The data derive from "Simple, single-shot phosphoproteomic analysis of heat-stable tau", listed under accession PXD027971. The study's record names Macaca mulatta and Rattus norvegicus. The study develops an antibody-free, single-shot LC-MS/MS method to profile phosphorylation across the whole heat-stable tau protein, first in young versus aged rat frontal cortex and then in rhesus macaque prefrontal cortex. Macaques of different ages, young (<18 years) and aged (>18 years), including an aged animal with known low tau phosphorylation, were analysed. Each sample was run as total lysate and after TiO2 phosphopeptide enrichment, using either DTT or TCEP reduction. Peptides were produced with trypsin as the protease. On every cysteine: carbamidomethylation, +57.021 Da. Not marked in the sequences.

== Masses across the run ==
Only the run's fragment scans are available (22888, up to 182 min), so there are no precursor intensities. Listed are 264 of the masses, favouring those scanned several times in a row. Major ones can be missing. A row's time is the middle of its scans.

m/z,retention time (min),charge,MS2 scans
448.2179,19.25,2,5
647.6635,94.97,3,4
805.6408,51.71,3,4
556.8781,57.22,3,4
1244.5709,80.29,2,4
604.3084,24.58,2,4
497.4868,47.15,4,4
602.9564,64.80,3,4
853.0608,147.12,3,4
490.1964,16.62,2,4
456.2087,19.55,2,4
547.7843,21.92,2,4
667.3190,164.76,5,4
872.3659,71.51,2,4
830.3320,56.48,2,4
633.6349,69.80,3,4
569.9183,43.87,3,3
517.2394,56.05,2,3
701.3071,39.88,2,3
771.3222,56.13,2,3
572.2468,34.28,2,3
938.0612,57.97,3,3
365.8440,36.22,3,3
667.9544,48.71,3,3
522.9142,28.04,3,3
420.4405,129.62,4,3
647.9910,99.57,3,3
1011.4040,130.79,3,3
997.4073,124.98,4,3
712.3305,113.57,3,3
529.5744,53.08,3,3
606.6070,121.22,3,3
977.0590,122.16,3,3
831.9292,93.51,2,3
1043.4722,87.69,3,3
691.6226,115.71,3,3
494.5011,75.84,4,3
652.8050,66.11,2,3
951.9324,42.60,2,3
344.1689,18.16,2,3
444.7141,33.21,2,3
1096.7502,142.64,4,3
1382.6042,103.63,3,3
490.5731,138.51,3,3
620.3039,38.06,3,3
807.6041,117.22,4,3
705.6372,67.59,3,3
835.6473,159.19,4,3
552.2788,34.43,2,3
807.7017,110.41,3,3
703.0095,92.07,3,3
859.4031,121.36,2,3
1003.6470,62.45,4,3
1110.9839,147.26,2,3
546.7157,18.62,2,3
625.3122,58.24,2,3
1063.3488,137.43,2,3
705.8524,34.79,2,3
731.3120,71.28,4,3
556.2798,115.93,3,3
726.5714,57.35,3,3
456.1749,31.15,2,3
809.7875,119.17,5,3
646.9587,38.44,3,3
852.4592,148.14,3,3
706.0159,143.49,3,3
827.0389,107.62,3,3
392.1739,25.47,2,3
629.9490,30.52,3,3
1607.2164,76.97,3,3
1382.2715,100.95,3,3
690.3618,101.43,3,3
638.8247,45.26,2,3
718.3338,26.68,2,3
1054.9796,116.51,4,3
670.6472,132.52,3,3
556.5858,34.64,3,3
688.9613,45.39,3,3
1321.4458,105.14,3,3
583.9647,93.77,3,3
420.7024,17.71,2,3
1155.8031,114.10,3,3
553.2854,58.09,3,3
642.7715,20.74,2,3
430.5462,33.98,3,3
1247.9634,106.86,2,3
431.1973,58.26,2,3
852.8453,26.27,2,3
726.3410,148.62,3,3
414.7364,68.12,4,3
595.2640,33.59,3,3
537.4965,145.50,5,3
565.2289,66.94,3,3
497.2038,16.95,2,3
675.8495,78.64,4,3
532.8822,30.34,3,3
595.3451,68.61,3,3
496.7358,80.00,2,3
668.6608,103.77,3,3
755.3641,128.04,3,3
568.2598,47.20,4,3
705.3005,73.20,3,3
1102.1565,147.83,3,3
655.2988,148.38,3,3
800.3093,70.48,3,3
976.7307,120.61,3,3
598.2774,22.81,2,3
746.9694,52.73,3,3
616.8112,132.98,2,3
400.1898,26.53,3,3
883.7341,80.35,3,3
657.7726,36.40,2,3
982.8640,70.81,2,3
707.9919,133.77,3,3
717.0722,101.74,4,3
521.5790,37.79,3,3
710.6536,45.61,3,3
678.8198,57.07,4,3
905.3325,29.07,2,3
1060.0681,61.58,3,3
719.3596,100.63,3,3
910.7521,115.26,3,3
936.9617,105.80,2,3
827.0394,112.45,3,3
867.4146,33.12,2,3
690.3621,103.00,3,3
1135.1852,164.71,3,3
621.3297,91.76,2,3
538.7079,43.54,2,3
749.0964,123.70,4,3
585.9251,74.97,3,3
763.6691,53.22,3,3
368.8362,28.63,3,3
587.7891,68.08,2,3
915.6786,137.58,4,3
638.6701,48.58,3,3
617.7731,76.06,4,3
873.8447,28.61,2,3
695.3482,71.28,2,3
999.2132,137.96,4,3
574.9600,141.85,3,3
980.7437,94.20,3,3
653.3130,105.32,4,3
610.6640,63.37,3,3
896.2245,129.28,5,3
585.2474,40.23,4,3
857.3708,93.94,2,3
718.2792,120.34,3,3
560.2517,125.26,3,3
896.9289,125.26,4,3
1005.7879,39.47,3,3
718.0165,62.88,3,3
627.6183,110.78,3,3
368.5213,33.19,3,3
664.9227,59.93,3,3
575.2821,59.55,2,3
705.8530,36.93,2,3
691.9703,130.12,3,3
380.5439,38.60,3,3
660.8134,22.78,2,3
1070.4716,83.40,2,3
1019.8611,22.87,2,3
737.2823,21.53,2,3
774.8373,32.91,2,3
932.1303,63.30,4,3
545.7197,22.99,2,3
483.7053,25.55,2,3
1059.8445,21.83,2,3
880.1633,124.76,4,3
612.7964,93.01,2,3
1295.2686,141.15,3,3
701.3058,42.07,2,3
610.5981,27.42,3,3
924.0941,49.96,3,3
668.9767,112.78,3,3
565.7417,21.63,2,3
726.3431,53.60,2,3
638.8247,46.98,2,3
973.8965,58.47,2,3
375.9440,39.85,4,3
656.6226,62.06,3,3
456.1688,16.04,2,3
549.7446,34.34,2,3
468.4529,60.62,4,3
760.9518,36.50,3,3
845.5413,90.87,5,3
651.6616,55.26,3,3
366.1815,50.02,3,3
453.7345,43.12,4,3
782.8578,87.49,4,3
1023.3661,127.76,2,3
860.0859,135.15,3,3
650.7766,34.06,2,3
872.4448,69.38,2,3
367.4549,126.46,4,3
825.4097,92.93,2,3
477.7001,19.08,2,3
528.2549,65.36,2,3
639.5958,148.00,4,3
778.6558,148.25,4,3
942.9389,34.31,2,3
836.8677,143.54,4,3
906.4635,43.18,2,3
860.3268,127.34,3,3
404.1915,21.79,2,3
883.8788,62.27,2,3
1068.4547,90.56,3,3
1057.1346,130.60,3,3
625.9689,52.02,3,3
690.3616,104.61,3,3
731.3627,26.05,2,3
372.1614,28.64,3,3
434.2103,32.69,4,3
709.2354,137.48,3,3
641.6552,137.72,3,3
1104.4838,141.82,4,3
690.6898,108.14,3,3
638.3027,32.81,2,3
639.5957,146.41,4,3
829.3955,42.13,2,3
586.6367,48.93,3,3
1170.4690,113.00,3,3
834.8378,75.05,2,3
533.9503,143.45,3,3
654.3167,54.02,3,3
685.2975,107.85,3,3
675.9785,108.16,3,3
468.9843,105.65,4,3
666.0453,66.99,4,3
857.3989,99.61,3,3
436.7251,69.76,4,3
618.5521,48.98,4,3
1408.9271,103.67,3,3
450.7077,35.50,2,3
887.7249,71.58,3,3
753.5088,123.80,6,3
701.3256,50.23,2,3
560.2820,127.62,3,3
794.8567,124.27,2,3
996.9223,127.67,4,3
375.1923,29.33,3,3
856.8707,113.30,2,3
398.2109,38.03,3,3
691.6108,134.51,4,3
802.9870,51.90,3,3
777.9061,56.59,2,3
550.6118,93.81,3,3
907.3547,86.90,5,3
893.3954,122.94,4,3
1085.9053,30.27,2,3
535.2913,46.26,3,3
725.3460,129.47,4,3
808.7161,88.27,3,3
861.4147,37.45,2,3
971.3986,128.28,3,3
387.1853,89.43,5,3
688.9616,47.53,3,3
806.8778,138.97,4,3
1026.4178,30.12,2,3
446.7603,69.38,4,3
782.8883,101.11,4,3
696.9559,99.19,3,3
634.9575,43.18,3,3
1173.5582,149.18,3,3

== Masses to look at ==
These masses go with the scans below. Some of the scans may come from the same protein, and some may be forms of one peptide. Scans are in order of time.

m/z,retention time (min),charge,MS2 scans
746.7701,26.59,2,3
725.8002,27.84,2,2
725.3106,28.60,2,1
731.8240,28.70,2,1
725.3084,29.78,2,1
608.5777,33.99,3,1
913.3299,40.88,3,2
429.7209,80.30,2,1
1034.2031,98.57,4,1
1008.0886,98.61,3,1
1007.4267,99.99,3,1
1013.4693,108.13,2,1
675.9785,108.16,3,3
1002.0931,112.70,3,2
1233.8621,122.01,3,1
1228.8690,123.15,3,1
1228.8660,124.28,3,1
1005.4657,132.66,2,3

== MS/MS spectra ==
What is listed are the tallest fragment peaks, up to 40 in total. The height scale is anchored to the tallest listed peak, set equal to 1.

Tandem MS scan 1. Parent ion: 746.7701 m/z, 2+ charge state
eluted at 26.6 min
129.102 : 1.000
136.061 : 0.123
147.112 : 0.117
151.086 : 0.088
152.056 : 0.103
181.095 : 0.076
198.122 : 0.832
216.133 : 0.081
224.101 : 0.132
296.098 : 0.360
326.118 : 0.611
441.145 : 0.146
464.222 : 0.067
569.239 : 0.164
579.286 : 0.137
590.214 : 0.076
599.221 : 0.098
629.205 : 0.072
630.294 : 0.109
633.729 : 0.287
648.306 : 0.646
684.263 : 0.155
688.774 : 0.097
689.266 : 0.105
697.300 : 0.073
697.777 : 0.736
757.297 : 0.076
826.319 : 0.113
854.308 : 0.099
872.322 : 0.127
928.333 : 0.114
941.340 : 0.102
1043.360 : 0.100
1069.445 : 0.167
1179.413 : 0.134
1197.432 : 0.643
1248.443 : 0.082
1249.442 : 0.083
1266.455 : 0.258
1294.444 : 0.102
Identified fragments: y1 +K 147.112 | b2 +KS 216.133 | y1-H2O 129.102 | y8-H3PO4 1179.413 | y8-H3PO4++ 590.214 | y9-H3PO4 1266.455 | y9-H3PO4++ 633.729 | b2-H2O 198.122 | b3-H2O 441.145 | b9-H3PO4 1248.443 | prec-H3PO4++ 697.777 | b9-H3PO4 13C 1249.442
Top candidate: KSY[Phospho]CEHFS[Phospho]FK
Match probability: 0.45
Could also be: KS[Phospho]YCEHFS[Phospho]FK [0.25]; KS[Phospho]Y[Phospho]CEHFSFK [0.20]

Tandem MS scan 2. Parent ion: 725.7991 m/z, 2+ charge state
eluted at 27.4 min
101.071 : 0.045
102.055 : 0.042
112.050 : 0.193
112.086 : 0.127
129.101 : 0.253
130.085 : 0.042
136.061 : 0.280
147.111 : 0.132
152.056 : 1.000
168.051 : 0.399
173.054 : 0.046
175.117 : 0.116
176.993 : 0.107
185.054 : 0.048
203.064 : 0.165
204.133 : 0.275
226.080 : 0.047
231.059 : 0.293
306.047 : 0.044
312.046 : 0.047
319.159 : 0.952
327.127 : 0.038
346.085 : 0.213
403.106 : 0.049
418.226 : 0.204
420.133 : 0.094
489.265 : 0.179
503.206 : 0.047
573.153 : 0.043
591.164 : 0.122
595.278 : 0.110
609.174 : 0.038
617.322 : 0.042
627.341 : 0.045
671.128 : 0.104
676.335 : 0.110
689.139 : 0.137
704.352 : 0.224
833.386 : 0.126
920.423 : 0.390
Identified fragments: y1 +K 147.111 | y2 +G 204.133 | y3 +N[Deamidated] 319.159 | y4 +V 418.226 | y5 +A 489.265 | y6 +Q 617.322 | y7 +S 704.352 | y8 +E 833.386 | y9 +S 920.423 | b2 +DD 231.059 | b3 +D 346.085 | b4 +G 403.106 | y1-H2O 129.101 | y1-NH3 130.085 | a2 203.064 | int DG 173.054 | Imm-Q 101.071 | Imm-E 102.055
Top candidate: DDDGQSESQAVN[Deamidated]GK
Match probability: 0.99

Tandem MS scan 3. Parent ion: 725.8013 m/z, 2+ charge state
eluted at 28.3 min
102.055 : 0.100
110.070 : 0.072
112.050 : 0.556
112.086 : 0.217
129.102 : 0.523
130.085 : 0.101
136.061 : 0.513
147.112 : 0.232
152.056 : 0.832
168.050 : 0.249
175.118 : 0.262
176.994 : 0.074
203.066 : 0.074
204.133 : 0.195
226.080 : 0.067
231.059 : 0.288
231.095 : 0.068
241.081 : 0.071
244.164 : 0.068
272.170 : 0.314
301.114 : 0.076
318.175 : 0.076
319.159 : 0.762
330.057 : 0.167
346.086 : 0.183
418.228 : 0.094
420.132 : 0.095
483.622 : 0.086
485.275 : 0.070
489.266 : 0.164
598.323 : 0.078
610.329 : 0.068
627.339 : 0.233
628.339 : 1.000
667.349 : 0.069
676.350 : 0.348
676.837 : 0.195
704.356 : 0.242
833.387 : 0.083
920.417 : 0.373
Same precursor as scan 2. Recurring here: that scan's y1, y2, y3, y4, y5, y7, y8 and y9.
Identified fragments: y1 +K 147.112 | y2 +G 204.133 | y3 +N[Deamidated] 319.159 | y4 +V 418.228 | y5 +A 489.266 | y7 +SQ 704.356 | y8 +E 833.387 | y9 +S 920.417 | b2 +DD 231.059 | b3 +D 346.086 | y1-H2O 129.102 | y1-NH3 130.085 | a2 203.066 | int DGQ 301.114 | Imm-E 102.055
Top candidate: DDDGQSESQAVN[Deamidated]GK
Match probability: 0.98

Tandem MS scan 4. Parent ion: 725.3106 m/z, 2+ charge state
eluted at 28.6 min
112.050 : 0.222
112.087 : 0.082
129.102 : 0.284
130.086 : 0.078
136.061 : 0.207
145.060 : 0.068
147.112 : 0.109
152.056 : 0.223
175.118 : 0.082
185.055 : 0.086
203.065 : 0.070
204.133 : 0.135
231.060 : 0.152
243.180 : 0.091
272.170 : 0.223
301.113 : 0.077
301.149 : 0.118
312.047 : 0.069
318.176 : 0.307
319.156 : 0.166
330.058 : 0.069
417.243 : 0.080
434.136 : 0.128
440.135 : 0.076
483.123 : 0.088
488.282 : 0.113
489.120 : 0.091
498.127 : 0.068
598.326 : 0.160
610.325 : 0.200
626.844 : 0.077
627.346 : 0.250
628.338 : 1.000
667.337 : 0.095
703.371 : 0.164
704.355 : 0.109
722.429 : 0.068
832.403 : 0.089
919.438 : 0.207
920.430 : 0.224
Compared with scan 2, the neutral mass is about 0.98 Da lighter. The peaks in common include scan 2's b2, y1 and y2. Moved by the same mass: that scan's y3 to 318.176, y4 to 417.243, y5 to 488.282, y7 to 703.371, y8 to 832.403.
Identified fragments: y1 +K 147.112 | y2 +G 204.133 | y3 +N 318.176 | y4 +V 417.243 | y5 +A 488.282 | y7 +SQ 703.371 | y8 +E 832.403 | y9 +S 919.438 | b2 +DD 231.060 | y1-H2O 129.102 | y1-NH3 130.086 | y3-NH3 301.149 | a2 203.065 | int DGQ 301.113
Top candidate: DDDGQSESQAVNGK
Match probability: 0.99

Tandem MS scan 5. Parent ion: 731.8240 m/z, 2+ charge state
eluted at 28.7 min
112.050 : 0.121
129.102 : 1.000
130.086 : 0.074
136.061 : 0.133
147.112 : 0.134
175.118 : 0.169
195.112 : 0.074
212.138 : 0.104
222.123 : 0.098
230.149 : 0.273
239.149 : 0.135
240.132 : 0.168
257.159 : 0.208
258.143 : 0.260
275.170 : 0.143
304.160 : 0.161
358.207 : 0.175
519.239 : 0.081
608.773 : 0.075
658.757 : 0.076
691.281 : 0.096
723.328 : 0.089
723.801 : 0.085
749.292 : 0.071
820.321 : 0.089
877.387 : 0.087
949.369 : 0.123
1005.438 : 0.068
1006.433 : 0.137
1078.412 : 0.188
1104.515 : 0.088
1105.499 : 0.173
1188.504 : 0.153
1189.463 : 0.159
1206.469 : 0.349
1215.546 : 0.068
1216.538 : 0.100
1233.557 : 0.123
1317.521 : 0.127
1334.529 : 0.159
Identified fragments: y1 +R 175.118 | y2 +E 304.160 | y5 +EEE 691.281 | y6 +E 820.321 | y7 +E 949.369 | y8 +E 1078.412 | y9 +Q 1206.469 | y10 +Q 1334.529 | b2 +KQ 257.159 | y10-H2O++ 658.757 | b2-H2O 239.149 | b2-NH3 240.132
Top candidate: KQQEEEEEEER
Match probability: 0.90

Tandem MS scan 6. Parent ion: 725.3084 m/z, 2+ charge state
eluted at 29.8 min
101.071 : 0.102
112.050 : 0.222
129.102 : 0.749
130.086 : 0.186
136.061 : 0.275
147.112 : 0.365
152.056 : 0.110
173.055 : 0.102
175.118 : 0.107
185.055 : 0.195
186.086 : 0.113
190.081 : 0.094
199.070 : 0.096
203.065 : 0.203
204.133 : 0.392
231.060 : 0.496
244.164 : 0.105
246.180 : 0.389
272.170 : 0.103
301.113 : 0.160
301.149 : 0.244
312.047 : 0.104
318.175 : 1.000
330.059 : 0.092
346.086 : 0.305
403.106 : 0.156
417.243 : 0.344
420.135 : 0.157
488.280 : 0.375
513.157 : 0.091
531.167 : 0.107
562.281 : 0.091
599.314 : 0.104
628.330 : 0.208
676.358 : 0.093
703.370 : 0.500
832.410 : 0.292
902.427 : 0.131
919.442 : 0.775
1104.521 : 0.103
Same precursor as scan 4. The peaks in common include scan 4's y1, y2, y3, y4, y5, y7, y8 and y9.
Identified fragments: y1 +K 147.112 | y2 +G 204.133 | y3 +N 318.175 | y4 +V 417.243 | y5 +A 488.280 | y7 +SQ 703.370 | y8 +E 832.410 | y9 +S 919.442 | y11 +GQ 1104.521 | b2 +DD 231.060 | b3 +D 346.086 | b4 +G 403.106 | b5 +Q 531.167 | y1-H2O 129.102 | y1-NH3 130.086 | y3-NH3 301.149 | y6-NH3 599.314 | b5-H2O 513.157 | a2 203.065 | int DG 173.055 | int GQ 186.086 | int DGQ 301.113 | Imm-Q 101.071
Top candidate: DDDGQSESQAVNGK
Match probability: 0.99

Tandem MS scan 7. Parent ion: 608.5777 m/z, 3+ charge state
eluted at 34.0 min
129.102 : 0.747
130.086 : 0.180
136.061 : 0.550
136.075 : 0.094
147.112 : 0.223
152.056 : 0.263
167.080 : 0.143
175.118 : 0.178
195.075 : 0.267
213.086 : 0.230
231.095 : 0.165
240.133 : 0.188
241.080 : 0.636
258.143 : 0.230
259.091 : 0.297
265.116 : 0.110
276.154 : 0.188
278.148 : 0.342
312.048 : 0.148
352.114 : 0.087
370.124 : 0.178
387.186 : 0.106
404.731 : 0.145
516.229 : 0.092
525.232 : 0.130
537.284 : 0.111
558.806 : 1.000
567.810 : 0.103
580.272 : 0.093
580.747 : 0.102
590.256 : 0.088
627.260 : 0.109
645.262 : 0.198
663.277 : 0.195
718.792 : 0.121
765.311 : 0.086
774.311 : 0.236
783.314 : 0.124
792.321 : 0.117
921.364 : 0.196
Identified fragments: y1 +K 147.112 | y2 +E 276.154 | y5 +EEE 663.277 | y6 +E 792.321 | y7 +E 921.364 | y8++ +K 525.232 | y11++ +EEE 718.792 | y12++ +E 783.314 | b2 +EE 259.091 | y1-H2O 129.102 | y1-NH3 130.086 | y2-H2O 258.143 | y3-H2O 387.186 | y4-H2O 516.229 | y5-H2O 645.262 | y6-H2O 774.311 | y9-H2O++ 580.747 | b2-H2O 241.080 | b3-H2O 370.124 | a2 231.095
Top candidate: EEEEEEKEEEEEEK
Match probability: 0.99

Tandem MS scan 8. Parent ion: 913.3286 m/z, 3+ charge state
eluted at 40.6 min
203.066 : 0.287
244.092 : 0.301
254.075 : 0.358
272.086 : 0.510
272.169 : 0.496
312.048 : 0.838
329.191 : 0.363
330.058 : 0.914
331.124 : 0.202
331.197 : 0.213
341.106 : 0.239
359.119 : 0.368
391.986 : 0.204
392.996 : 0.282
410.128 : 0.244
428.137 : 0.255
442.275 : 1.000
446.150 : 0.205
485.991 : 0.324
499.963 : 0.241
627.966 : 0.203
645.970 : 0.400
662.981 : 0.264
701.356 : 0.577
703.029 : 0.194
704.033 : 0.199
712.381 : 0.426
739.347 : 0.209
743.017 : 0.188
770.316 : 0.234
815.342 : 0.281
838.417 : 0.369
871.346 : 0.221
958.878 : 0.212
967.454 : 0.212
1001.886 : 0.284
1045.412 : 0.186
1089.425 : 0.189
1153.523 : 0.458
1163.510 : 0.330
Identified fragments: y2 +PR 272.169 | y3 +G 329.191 | y4 +I 442.275 | y7 +GSD 701.356 | y8 +H 838.417 | y9 +E 967.454 | y11 +GE 1153.523 | b2 +DS 203.066 | y15-H3PO4++ 770.316 | y17-H3PO4++ 871.346 | y20-H3PO4++ 1001.886 | y21-H3PO4++ 1045.412 | b3-H2O 272.086 | b4-H2O 359.119 | b5-H2O 446.150
Top candidate: DSSSSSSSSSSDS[Phospho]DSDGEEHGSDIGPR
Match probability: 0.55
Could also be: DSSSSSSSSSSDSDS[Phospho]DGEEHGSDIGPR [0.30]

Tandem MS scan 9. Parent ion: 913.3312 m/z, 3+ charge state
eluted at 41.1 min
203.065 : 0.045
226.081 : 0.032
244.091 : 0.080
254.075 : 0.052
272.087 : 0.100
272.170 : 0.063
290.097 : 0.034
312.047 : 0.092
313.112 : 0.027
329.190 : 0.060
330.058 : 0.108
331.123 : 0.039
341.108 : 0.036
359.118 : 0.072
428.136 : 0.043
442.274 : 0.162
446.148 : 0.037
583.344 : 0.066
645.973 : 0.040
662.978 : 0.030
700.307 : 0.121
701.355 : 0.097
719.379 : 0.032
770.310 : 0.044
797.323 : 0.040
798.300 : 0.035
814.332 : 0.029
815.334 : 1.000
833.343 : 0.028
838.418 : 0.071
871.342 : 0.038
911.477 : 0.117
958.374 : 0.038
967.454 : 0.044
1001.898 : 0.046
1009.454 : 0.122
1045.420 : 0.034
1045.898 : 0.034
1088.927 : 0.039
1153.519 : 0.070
Identified fragments: y2 +PR 272.170 | y3 +G 329.190 | y4 +I 442.274 | y7 +GSD 701.355 | y8 +H 838.418 | y9 +E 967.454 | y11 +GE 1153.519 | b2 +DS 203.065 | b3 +S 290.097 | y15-H3PO4++ 770.310 | y17-H3PO4++ 871.342 | y19-H3PO4++ 958.374 | y20-H3PO4++ 1001.898 | y22-H3PO4++ 1088.927 | b3-H2O 272.087 | b4-H2O 359.118 | b5-H2O 446.148
Top candidate: DSSSSSSSSSSDS[Phospho]DSDGEEHGSDIGPR
Match probability: 0.50
Could also be: DSSSSSSSSSSDSDS[Phospho]DGEEHGSDIGPR [0.40]; DSSSSSSSSSS[Phospho]DSDSDGEEHGSDIGPR [0.10]

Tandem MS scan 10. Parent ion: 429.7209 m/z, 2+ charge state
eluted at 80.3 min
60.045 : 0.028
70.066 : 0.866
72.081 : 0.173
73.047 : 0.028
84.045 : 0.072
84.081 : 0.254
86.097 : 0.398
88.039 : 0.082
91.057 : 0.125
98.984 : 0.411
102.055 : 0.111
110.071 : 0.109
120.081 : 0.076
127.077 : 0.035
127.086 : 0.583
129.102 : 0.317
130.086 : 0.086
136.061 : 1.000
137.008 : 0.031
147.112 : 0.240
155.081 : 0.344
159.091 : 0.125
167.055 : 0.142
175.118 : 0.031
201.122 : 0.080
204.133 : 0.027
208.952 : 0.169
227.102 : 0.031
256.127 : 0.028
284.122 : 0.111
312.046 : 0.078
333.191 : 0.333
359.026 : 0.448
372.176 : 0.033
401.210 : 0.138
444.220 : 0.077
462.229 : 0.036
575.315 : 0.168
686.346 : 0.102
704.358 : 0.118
Identified fragments: y1 +K 147.112 | y2 +W 333.191 | y3 +E 462.229 | y4 +L 575.315 | y5 +E 704.358 | y6++ +P 401.210 | b2 +GP 155.081 | b3 +E 284.122 | y1-H2O 129.102 | y1-NH3 130.086 | y3-H2O 444.220 | y5-H2O 686.346 | a2 127.086 | a3 256.127 | int PE 227.102 | int ELE 372.176 | Imm-P 70.066 | Imm-E-H2O 84.045 | Imm-K-NH3 84.081 | Imm-L/I 86.097 | Imm-E 102.055 | Imm-W 159.091
Top candidate: GPELEWK
Match probability: 0.99

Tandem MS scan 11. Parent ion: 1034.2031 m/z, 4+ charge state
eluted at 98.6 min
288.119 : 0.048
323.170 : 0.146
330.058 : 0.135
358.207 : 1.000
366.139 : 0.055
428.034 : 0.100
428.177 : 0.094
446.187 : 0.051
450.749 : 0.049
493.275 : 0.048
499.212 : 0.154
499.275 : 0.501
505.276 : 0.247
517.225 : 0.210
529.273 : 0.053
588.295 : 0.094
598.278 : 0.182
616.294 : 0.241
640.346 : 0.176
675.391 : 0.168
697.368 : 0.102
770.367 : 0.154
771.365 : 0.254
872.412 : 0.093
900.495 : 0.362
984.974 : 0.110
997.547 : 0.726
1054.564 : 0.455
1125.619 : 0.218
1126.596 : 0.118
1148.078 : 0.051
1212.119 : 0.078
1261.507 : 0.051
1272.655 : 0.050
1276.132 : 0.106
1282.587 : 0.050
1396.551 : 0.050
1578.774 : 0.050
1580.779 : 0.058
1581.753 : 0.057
Identified fragments: y4 358.207 | y5 +F 505.276 | y7 +GL 675.391 | y9 +PQ 900.495 | y9++ 450.749 | y10 +P 997.547 | y10++ 499.275 | y11 +G 1054.564 | y12 +A 1125.619 | y13 +M[Oxidation] 1272.655 | b5 446.187 | b6 +A 517.225 | b7 +V 616.294 | b5-H2O 428.177 | b6-H2O 499.212 | b7-H2O 598.278 | b14-H3PO4 1282.587 | a7 588.295 | int ASE 288.119 | int PPQ 323.170 | int PPQGL 493.275 | int PPQGLF 640.346
Top candidate: TGASEAVPS[Phospho]EGKGELEHSQQEEDGEEAM[Oxidation]AGPPQGLFPGGK
Match probability: 0.45
Could also be: TGASEAVPSEGKGELEHS[Phospho]QQEEDGEEAM[Oxidation]AGPPQGLFPGGK [0.45]

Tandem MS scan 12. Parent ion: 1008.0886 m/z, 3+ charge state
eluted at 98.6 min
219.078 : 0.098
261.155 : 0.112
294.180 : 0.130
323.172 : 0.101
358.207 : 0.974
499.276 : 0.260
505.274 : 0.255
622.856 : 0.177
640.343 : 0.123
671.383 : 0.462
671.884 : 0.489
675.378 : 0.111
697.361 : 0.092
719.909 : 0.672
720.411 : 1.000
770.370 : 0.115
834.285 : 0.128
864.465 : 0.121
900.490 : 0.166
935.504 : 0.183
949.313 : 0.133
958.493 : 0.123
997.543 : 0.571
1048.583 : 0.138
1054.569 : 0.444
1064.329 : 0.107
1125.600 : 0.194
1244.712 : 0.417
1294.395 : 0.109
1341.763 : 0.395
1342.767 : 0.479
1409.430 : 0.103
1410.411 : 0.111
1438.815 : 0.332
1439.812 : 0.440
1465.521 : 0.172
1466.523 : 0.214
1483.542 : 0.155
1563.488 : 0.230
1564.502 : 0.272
Identified fragments: y3 +GGK 261.155 | y4 +P 358.207 | y5 +F 505.274 | y7 +GL 675.378 | y9 +PQ 900.490 | y10 +P 997.543 | y10++ 499.276 | y11 +G 1054.569 | y12 +A 1125.600 | int PPQ 323.172 | int PPQGLF 640.343
Top candidate: GELEHS[Phospho]QQEEDGEEAM[Oxidation]AGPPQGLFPGGK via the M+2 peak
Match probability: 0.70
Could also be: GELEHS[Phospho]QQ[Deamidated]EEDGEEAM[Oxidation]AGPPQGLFPGGK via the M+1 peak [0.10]; GELEHS[Phospho]Q[Deamidated]QEEDGEEAM[Oxidation]AGPPQGLFPGGK via the M+1 peak [0.10]

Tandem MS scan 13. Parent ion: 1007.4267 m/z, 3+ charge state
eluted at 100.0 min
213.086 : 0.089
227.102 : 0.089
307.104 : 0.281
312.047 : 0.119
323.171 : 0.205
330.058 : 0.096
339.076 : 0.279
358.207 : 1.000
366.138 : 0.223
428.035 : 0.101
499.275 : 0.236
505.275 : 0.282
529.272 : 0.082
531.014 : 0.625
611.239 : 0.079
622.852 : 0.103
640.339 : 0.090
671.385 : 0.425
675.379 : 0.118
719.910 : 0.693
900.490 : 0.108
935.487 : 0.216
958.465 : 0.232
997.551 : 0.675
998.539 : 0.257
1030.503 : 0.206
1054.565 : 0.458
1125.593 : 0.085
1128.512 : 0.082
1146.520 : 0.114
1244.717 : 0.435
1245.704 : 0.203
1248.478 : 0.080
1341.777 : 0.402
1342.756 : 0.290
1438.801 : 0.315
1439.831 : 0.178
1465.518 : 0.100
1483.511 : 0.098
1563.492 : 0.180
Identified fragments: y4 358.207 | y5 +F 505.275 | y7 +GL 675.379 | y9 +PQ 900.490 | y10 +P 997.551 | y10++ 499.275 | y11 +G 1054.565 | y12 +A 1125.593 | int PPQ 323.171 | int PPQGLF 640.339
Top candidate: GELEHS[Phospho]QQEEDGEEAM[Oxidation]AGPPQGLFPGGK
Match probability: 0.90

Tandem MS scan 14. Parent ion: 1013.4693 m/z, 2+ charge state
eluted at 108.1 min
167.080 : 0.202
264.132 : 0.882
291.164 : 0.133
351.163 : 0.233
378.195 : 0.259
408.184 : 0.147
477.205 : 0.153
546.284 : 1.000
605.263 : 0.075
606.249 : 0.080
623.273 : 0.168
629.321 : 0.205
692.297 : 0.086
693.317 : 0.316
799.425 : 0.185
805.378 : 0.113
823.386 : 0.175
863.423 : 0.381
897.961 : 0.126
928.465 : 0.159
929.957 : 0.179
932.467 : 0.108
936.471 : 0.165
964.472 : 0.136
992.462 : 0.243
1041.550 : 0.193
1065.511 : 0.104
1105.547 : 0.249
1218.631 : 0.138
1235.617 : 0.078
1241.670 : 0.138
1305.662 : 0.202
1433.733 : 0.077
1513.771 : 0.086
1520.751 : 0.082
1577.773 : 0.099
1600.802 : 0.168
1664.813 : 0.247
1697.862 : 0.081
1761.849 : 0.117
Identified fragments: y3 +GSK 291.164 | y4 +S 378.195 | y6 +PA 546.284 | y7 +M[Oxidation] 693.317 | y9 +GI 863.423 | y10 +E 992.462 | y11 +L 1105.547 | y12 +L 1218.631 | y13 +S 1305.662 | y14 +Q 1433.733 | y15 +S 1520.751 | y16 +G 1577.773 | y17 +S 1664.813 | y18 +P 1761.849 | y19++ +P 929.957 | y7-CH4SO 629.321 | y9-CH4SO 799.425 | y10-CH4SO 928.465 | y11-CH4SO 1041.550 | y13-CH4SO 1241.670 | y16-CH4SO 1513.771 | y17-CH4SO 1600.802 | y18-CH4SO 1697.862 | y19-CH4SO++ 897.961 | b2-H3PO4 167.080 | b3-H3PO4 264.132 | b4-H3PO4 351.163 | b5-H3PO4 408.184 | b7-H3PO4 623.273 | b9-H3PO4 823.386 | b10-H3PO4 936.471 | b11-H3PO4 1065.511 | b13-H3PO4 1235.617 | prec-H3PO4++ 964.472
Top candidate: S[Phospho]PPSGSQSLLEGIM[Oxidation]PASGSK
Match probability: 0.90

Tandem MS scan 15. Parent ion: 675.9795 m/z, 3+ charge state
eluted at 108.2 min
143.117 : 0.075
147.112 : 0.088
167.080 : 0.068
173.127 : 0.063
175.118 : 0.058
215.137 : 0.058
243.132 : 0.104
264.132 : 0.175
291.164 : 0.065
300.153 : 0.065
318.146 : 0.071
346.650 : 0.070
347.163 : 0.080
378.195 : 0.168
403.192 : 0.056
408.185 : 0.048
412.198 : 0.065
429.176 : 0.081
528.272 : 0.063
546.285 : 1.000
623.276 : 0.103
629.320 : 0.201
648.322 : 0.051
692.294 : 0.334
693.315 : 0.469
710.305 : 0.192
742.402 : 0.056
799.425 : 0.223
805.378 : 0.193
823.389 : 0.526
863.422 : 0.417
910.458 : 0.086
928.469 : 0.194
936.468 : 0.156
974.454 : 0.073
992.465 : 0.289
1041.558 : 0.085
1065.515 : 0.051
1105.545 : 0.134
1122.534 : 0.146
The same neutral mass as scan 14, in a different charge state and at about the same time. The peaks in common include scan 14's y3, y4, y6, y7, y9, y10 and y11.
Identified fragments: y1 +K 147.112 | y3 +GS 291.164 | y4 +S 378.195 | y6 +PA 546.285 | y7 +M[Oxidation] 693.315 | y7++ 347.163 | y9 +GI 863.422 | y10 +E 992.465 | y11 +L 1105.545 | y6-H2O 528.272 | y7-CH4SO 629.320 | y8-CH4SO 742.402 | y9-CH4SO 799.425 | y10-CH4SO 928.469 | y10-H2O 974.454 | b2-H3PO4 167.080 | b3-H3PO4 264.132 | b5-H3PO4 408.185 | b7-H3PO4 623.276 | b8-H3PO4 710.305 | b9-H3PO4 823.389 | b10-H3PO4 936.468 | b11-H3PO4 1065.515 | b12-H3PO4 1122.534 | int LE-CO 215.137 | int LE 243.132 | int LEG 300.153 | int GIM[Oxidation] 318.146
Top candidate: S[Phospho]PPSGSQSLLEGIM[Oxidation]PASGSK
Match probability: 0.98

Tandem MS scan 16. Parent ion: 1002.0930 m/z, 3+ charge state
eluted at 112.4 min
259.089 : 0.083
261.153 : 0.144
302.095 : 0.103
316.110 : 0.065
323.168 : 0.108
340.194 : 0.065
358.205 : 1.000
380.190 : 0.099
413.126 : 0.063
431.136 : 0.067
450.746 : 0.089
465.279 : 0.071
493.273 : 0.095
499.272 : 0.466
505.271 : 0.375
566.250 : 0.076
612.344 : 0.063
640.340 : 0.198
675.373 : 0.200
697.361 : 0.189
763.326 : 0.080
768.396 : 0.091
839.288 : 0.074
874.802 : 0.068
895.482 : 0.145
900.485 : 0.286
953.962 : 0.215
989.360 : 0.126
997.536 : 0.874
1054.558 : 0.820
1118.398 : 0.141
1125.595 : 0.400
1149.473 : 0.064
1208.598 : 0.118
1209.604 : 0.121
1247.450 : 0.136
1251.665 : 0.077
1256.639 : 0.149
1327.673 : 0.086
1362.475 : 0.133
Relative to scan 13, the neutral mass is about 16.00 Da lighter. Shared peaks include that scan's y4, y5, y7, y9, y10, y10++, y11 and y12.
Identified fragments: y3 +GGK 261.153 | y4 +P 358.205 | y5 +F 505.271 | y7 +GL 675.373 | y9 +PQ 900.485 | y9++ 450.746 | y10 +P 997.536 | y10++ 499.272 | y11 +G 1054.558 | y12 +A 1125.595 | y13 +M 1256.639 | y14 +A 1327.673 | b5 566.250 | b8 +S[Phospho]QQ 989.360 | b9 +E 1118.398 | b10 +E 1247.450 | b11 +D 1362.475 | b14++ +GEE 839.288 | b15++ +A 874.802 | y4-H2O 340.194 | b7-H3PO4 763.326 | b10-H3PO4 1149.473 | int EE 259.089 | int EDG 302.095 | int GEE 316.110 | int PPQ 323.168 | int LEH 380.190 | int EEDG 431.136 | int PPQGL 493.273 | int PPQGLF 640.340
Top candidate: GELEHS[Phospho]QQEEDGEEAMAGPPQGLFPGGK
Match probability: 0.99

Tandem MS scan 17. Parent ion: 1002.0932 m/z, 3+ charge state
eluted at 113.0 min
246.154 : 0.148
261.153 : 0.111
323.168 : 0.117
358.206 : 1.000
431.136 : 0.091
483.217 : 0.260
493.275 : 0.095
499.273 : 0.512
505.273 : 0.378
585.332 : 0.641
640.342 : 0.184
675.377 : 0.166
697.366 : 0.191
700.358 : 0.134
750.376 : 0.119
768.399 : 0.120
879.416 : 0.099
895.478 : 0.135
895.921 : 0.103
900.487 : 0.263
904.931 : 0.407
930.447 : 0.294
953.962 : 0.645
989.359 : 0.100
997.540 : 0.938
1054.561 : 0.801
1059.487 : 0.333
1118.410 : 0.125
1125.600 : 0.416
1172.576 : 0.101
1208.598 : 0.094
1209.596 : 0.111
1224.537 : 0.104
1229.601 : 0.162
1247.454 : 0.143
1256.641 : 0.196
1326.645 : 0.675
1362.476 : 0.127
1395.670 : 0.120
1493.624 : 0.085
The same precursor as scan 16. Recurring here: that scan's y5, y7, y9, y10, y10++, y11, y12 and y13.
Identified fragments: y3 +GGK 261.153 | y4 +P 358.206 | y5 +F 505.273 | y7 +GL 675.377 | y9 +PQ 900.487 | y10 +P 997.540 | y10++ 499.273 | y11 +G 1054.561 | y12 +A 1125.600 | y13 +M 1256.641 | b8 989.359 | b9 +E 1118.410 | b10 +E 1247.454 | b11 +D 1362.476 | int PPQ 323.168 | int EEDG 431.136 | int PPQGL 493.275 | int PPQGLF 640.342
Top candidate: GELEHS[Phospho]QQEEDGEEAMAGPPQGLFPGGK
Match probability: 0.90

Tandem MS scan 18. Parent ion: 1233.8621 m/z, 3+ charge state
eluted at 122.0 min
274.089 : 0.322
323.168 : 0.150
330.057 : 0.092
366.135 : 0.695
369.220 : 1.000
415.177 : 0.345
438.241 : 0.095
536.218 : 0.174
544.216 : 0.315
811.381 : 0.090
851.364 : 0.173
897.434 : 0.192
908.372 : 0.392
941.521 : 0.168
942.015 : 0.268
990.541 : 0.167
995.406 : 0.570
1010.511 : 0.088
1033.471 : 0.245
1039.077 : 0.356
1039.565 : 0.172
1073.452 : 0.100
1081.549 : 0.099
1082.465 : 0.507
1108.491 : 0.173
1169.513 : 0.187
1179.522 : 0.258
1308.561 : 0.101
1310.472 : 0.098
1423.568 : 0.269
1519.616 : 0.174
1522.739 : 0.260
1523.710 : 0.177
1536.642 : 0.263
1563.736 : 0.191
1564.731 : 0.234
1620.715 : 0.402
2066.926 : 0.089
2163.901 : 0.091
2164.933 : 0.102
Identified fragments: y3 +PPR 369.220 | y4 +S[Phospho] 536.218 | y7 +SLD 851.364 | y8 +G 908.372 | y9 +S 995.406 | y10 +L 1108.491 | y11 +A 1179.522 | y12 +E 1308.561 | y15 +PSQ 1620.715 | y19 2066.926 | y20 +P 2163.901 | y20++ 1082.465 | b14 1310.472 | b15 +L 1423.568 | b16 +L 1536.642 | y4-H3PO4 438.241 | y9-H3PO4 897.434 | y10-H3PO4 1010.511 | y11-H3PO4 1081.549 | y15-H3PO4 1522.739 | y20-H3PO4++ 1033.471 | y20-H2O++ 1073.452 | b16-NH3 1519.616 | int PTTD 415.177 | int PTTDE 544.216
Top candidate: M[Oxidation]SSASSGEEADAGNLLPTTDEPSQEALSGSLDS[Phospho]PPR
Match probability: 0.90

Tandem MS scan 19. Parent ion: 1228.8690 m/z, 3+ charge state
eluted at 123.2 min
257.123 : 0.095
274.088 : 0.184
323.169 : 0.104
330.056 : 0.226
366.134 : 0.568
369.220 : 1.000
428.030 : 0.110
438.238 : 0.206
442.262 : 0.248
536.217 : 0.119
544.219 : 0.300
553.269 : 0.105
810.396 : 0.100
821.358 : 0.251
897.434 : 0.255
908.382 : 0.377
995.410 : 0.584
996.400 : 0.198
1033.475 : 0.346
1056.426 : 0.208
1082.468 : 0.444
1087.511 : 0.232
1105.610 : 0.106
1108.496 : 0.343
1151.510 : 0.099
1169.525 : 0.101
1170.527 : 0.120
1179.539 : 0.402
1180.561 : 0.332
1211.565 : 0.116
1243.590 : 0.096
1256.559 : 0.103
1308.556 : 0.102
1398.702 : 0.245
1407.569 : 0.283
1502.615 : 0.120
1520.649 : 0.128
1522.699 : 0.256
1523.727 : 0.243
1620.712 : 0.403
Identified fragments: y3 +PPR 369.220 | y4 +S[Phospho] 536.217 | y8 908.382 | y9 +S 995.410 | y10 +L 1108.496 | y11 +A 1179.539 | y12 +E 1308.556 | y15 +PSQ 1620.712 | y20++ 1082.468 | b15 1407.569 | b16 +L 1520.649 | y4-H3PO4 438.238 | y5-H3PO4 553.269 | y8-H3PO4 810.396 | y9-H3PO4 897.434 | y20-H3PO4++ 1033.475 | y23-H2O++ 1243.590 | b16-H2O 1502.615 | int PTTDE 544.219
Top candidate: MSSASSGEEADAGNLLPTTDEPSQEALSGSLDS[Phospho]PPR via the M+1 peak
Match probability: 0.90

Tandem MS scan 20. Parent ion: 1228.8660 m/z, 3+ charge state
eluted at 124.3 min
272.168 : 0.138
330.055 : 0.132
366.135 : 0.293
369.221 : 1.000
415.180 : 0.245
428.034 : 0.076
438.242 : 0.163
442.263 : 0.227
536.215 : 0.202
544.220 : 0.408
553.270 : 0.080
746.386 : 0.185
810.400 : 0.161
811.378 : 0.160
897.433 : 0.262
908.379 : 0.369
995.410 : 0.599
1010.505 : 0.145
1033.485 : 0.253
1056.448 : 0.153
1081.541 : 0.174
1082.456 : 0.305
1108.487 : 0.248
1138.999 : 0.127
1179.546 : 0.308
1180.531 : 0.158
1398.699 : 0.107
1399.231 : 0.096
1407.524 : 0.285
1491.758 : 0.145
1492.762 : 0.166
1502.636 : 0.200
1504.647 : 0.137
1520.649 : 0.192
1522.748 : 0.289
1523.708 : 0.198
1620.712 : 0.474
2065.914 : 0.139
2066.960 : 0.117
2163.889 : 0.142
Identified fragments: y2 +PR 272.168 | y3 +P 369.221 | y4 +S[Phospho] 536.215 | y8 908.379 | y9 +S 995.410 | y10 +L 1108.487 | y11 +A 1179.546 | y15 1620.712 | y20 2163.889 | y20++ 1082.456 | y21++ +L 1138.999 | b16 1520.649 | y4-H3PO4 438.242 | y5-H3PO4 553.270 | y8-H3PO4 810.400 | y9-H3PO4 897.433 | y10-H3PO4 1010.505 | y11-H3PO4 1081.541 | y15-H3PO4 1522.748 | y20-H3PO4 2065.914 | y20-H3PO4++ 1033.485 | b16-H2O 1502.636 | int PTTD 415.180 | int PTTDE 544.220
Top candidate: MSSASSGEEADAGNLLPTTDEPSQEALSGSLDS[Phospho]PPR via the M+1 peak
Match probability: 0.85

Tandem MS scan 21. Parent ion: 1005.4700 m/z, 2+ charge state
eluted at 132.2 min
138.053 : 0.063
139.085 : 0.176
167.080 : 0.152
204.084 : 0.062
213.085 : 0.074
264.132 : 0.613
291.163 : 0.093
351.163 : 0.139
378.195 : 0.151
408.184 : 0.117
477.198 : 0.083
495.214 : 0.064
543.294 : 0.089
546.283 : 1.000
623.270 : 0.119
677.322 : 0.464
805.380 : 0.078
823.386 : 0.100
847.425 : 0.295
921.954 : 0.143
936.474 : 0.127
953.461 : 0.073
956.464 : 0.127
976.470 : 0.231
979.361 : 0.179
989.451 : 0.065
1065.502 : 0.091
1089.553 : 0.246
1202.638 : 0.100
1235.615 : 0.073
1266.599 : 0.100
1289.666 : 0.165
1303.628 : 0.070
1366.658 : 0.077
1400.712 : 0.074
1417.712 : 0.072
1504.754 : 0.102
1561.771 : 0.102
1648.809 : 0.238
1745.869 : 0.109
Compared with scan 15, this peptide measures about 15.99 Da lighter. The peaks in common include scan 15's y3, y4 and y6. Moved by the same mass: scan 15's y7 to 677.322, y9 to 847.425, y10 to 976.470, y11 to 1089.553.
Identified fragments: y3 +GSK 291.163 | y4 +S 378.195 | y6 +PA 546.283 | y7 +M 677.322 | y9 +GI 847.425 | y10 +E 976.470 | y11 +L 1089.553 | y12 +L 1202.638 | y13 +S 1289.666 | y14 +Q 1417.712 | y15 +S 1504.754 | y16 +G 1561.771 | y17 +S 1648.809 | y18 +P 1745.869 | y19++ +P 921.954 | y14-NH3 1400.712 | b2-H3PO4 167.080 | b3-H3PO4 264.132 | b4-H3PO4 351.163 | b5-H3PO4 408.184 | b6-H3PO4 495.214 | b7-H3PO4 623.270 | b9-H3PO4 823.386 | b10-H3PO4 936.474 | b11-H3PO4 1065.502 | b13-H3PO4 1235.615 | b14-H3PO4 1366.658 | prec-H3PO4++ 956.464
Top candidate: S[Phospho]PPSGSQSLLEGIMPASGSK
Match probability: 0.99

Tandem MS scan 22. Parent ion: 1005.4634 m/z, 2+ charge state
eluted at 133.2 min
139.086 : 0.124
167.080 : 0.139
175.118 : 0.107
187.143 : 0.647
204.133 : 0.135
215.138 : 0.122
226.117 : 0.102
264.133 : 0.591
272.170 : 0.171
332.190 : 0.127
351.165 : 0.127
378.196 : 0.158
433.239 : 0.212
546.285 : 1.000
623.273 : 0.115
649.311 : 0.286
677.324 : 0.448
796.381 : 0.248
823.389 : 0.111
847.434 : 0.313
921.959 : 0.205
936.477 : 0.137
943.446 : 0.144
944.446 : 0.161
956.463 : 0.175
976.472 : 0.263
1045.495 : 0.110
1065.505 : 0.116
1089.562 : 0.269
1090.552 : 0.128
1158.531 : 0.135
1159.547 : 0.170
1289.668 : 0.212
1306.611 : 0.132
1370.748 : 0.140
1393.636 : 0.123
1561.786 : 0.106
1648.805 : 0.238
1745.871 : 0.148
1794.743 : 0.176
Same precursor as scan 21. Recurring here: scan 21's y9, y10, y11, y13, y16, y17, y18 and y19++.
Identified fragments: y4 378.196 | y6 +PA 546.285 | y7 +M 677.324 | y9 +GI 847.434 | y10 +E 976.472 | y11 +L 1089.562 | y13 +SL 1289.668 | y16 +GSQ 1561.786 | y17 +S 1648.805 | y18 +P 1745.871 | y19++ +P 921.959 | b2-H3PO4 167.080 | b3-H3PO4 264.133 | b4-H3PO4 351.165 | b7-H3PO4 623.273 | b9-H3PO4 823.389 | b10-H3PO4 936.477 | b11-H3PO4 1065.505 | prec-H3PO4++ 956.463
Top candidate: S[Phospho]PPSGSQSLLEGIMPASGSK
Match probability: 0.99

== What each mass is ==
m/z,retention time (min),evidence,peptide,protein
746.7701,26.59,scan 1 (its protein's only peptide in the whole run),KSY[Phospho]CEHFS[Phospho]FK (site uncertain),Dlg2 (rests on one peptide)
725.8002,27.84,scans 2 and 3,DDDGQSESQAVN[Deamidated]GK,Chga
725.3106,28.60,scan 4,DDDGQSESQAVNGK,Chga
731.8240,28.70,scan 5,KQQEEEEEEER,Chga
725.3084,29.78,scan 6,DDDGQSESQAVNGK,Chga
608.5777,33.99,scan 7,EEEEEEKEEEEEEK,Chga
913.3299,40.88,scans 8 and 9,DSSSSSSSSSSDS[Phospho]DSDGEEHGSDIGPR (site uncertain),Ndufv3
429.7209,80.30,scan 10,GPELEWK,Ndufv3
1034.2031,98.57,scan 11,TGASEAVPS[Phospho]EGKGELEHSQQEEDGEEAM[Oxidation]AGPPQGLFPGGK (site uncertain),Chga
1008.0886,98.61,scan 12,GELEHS[Phospho]QQEEDGEEAM[Oxidation]AGPPQGLFPGGK via the M+2 peak (uncertain),Chga
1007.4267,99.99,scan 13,GELEHS[Phospho]QQEEDGEEAM[Oxidation]AGPPQGLFPGGK,Chga
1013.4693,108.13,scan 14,S[Phospho]PPSGSQSLLEGIM[Oxidation]PASGSK,Tnks1bp1
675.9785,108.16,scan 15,S[Phospho]PPSGSQSLLEGIM[Oxidation]PASGSK,Tnks1bp1
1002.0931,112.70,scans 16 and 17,GELEHS[Phospho]QQEEDGEEAMAGPPQGLFPGGK,Chga
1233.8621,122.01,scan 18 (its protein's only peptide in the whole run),M[Oxidation]SSASSGEEADAGNLLPTTDEPSQEALSGSLDS[Phospho]PPR,Phactr3 (rests on one peptide)
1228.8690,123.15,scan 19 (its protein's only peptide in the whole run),MSSASSGEEADAGNLLPTTDEPSQEALSGSLDS[Phospho]PPR via the M+1 peak,Phactr3 (rests on one peptide)
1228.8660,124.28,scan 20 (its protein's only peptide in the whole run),MSSASSGEEADAGNLLPTTDEPSQEALSGSLDS[Phospho]PPR via the M+1 peak,Phactr3 (rests on one peptide)
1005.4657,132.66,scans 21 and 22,S[Phospho]PPSGSQSLLEGIMPASGSK,Tnks1bp1

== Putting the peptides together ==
- Scans 2, 3, 4, 5, 6, 7, 11, 12, 13, 16 and 17: 5 peptides of Chromogranin-A (Chga, P10354, Rattus norvegicus). These scans cover residues 234-247, 281-334 and 341-351 of its 466 residues.
- Scans 8, 9 and 10: 2 peptides of NADH:ubiquinone oxidoreductase subunit V3 (Ndufv3, G3V644, Rattus norvegicus). These scans cover residues 140-166 and 319-325 of its 458 residues.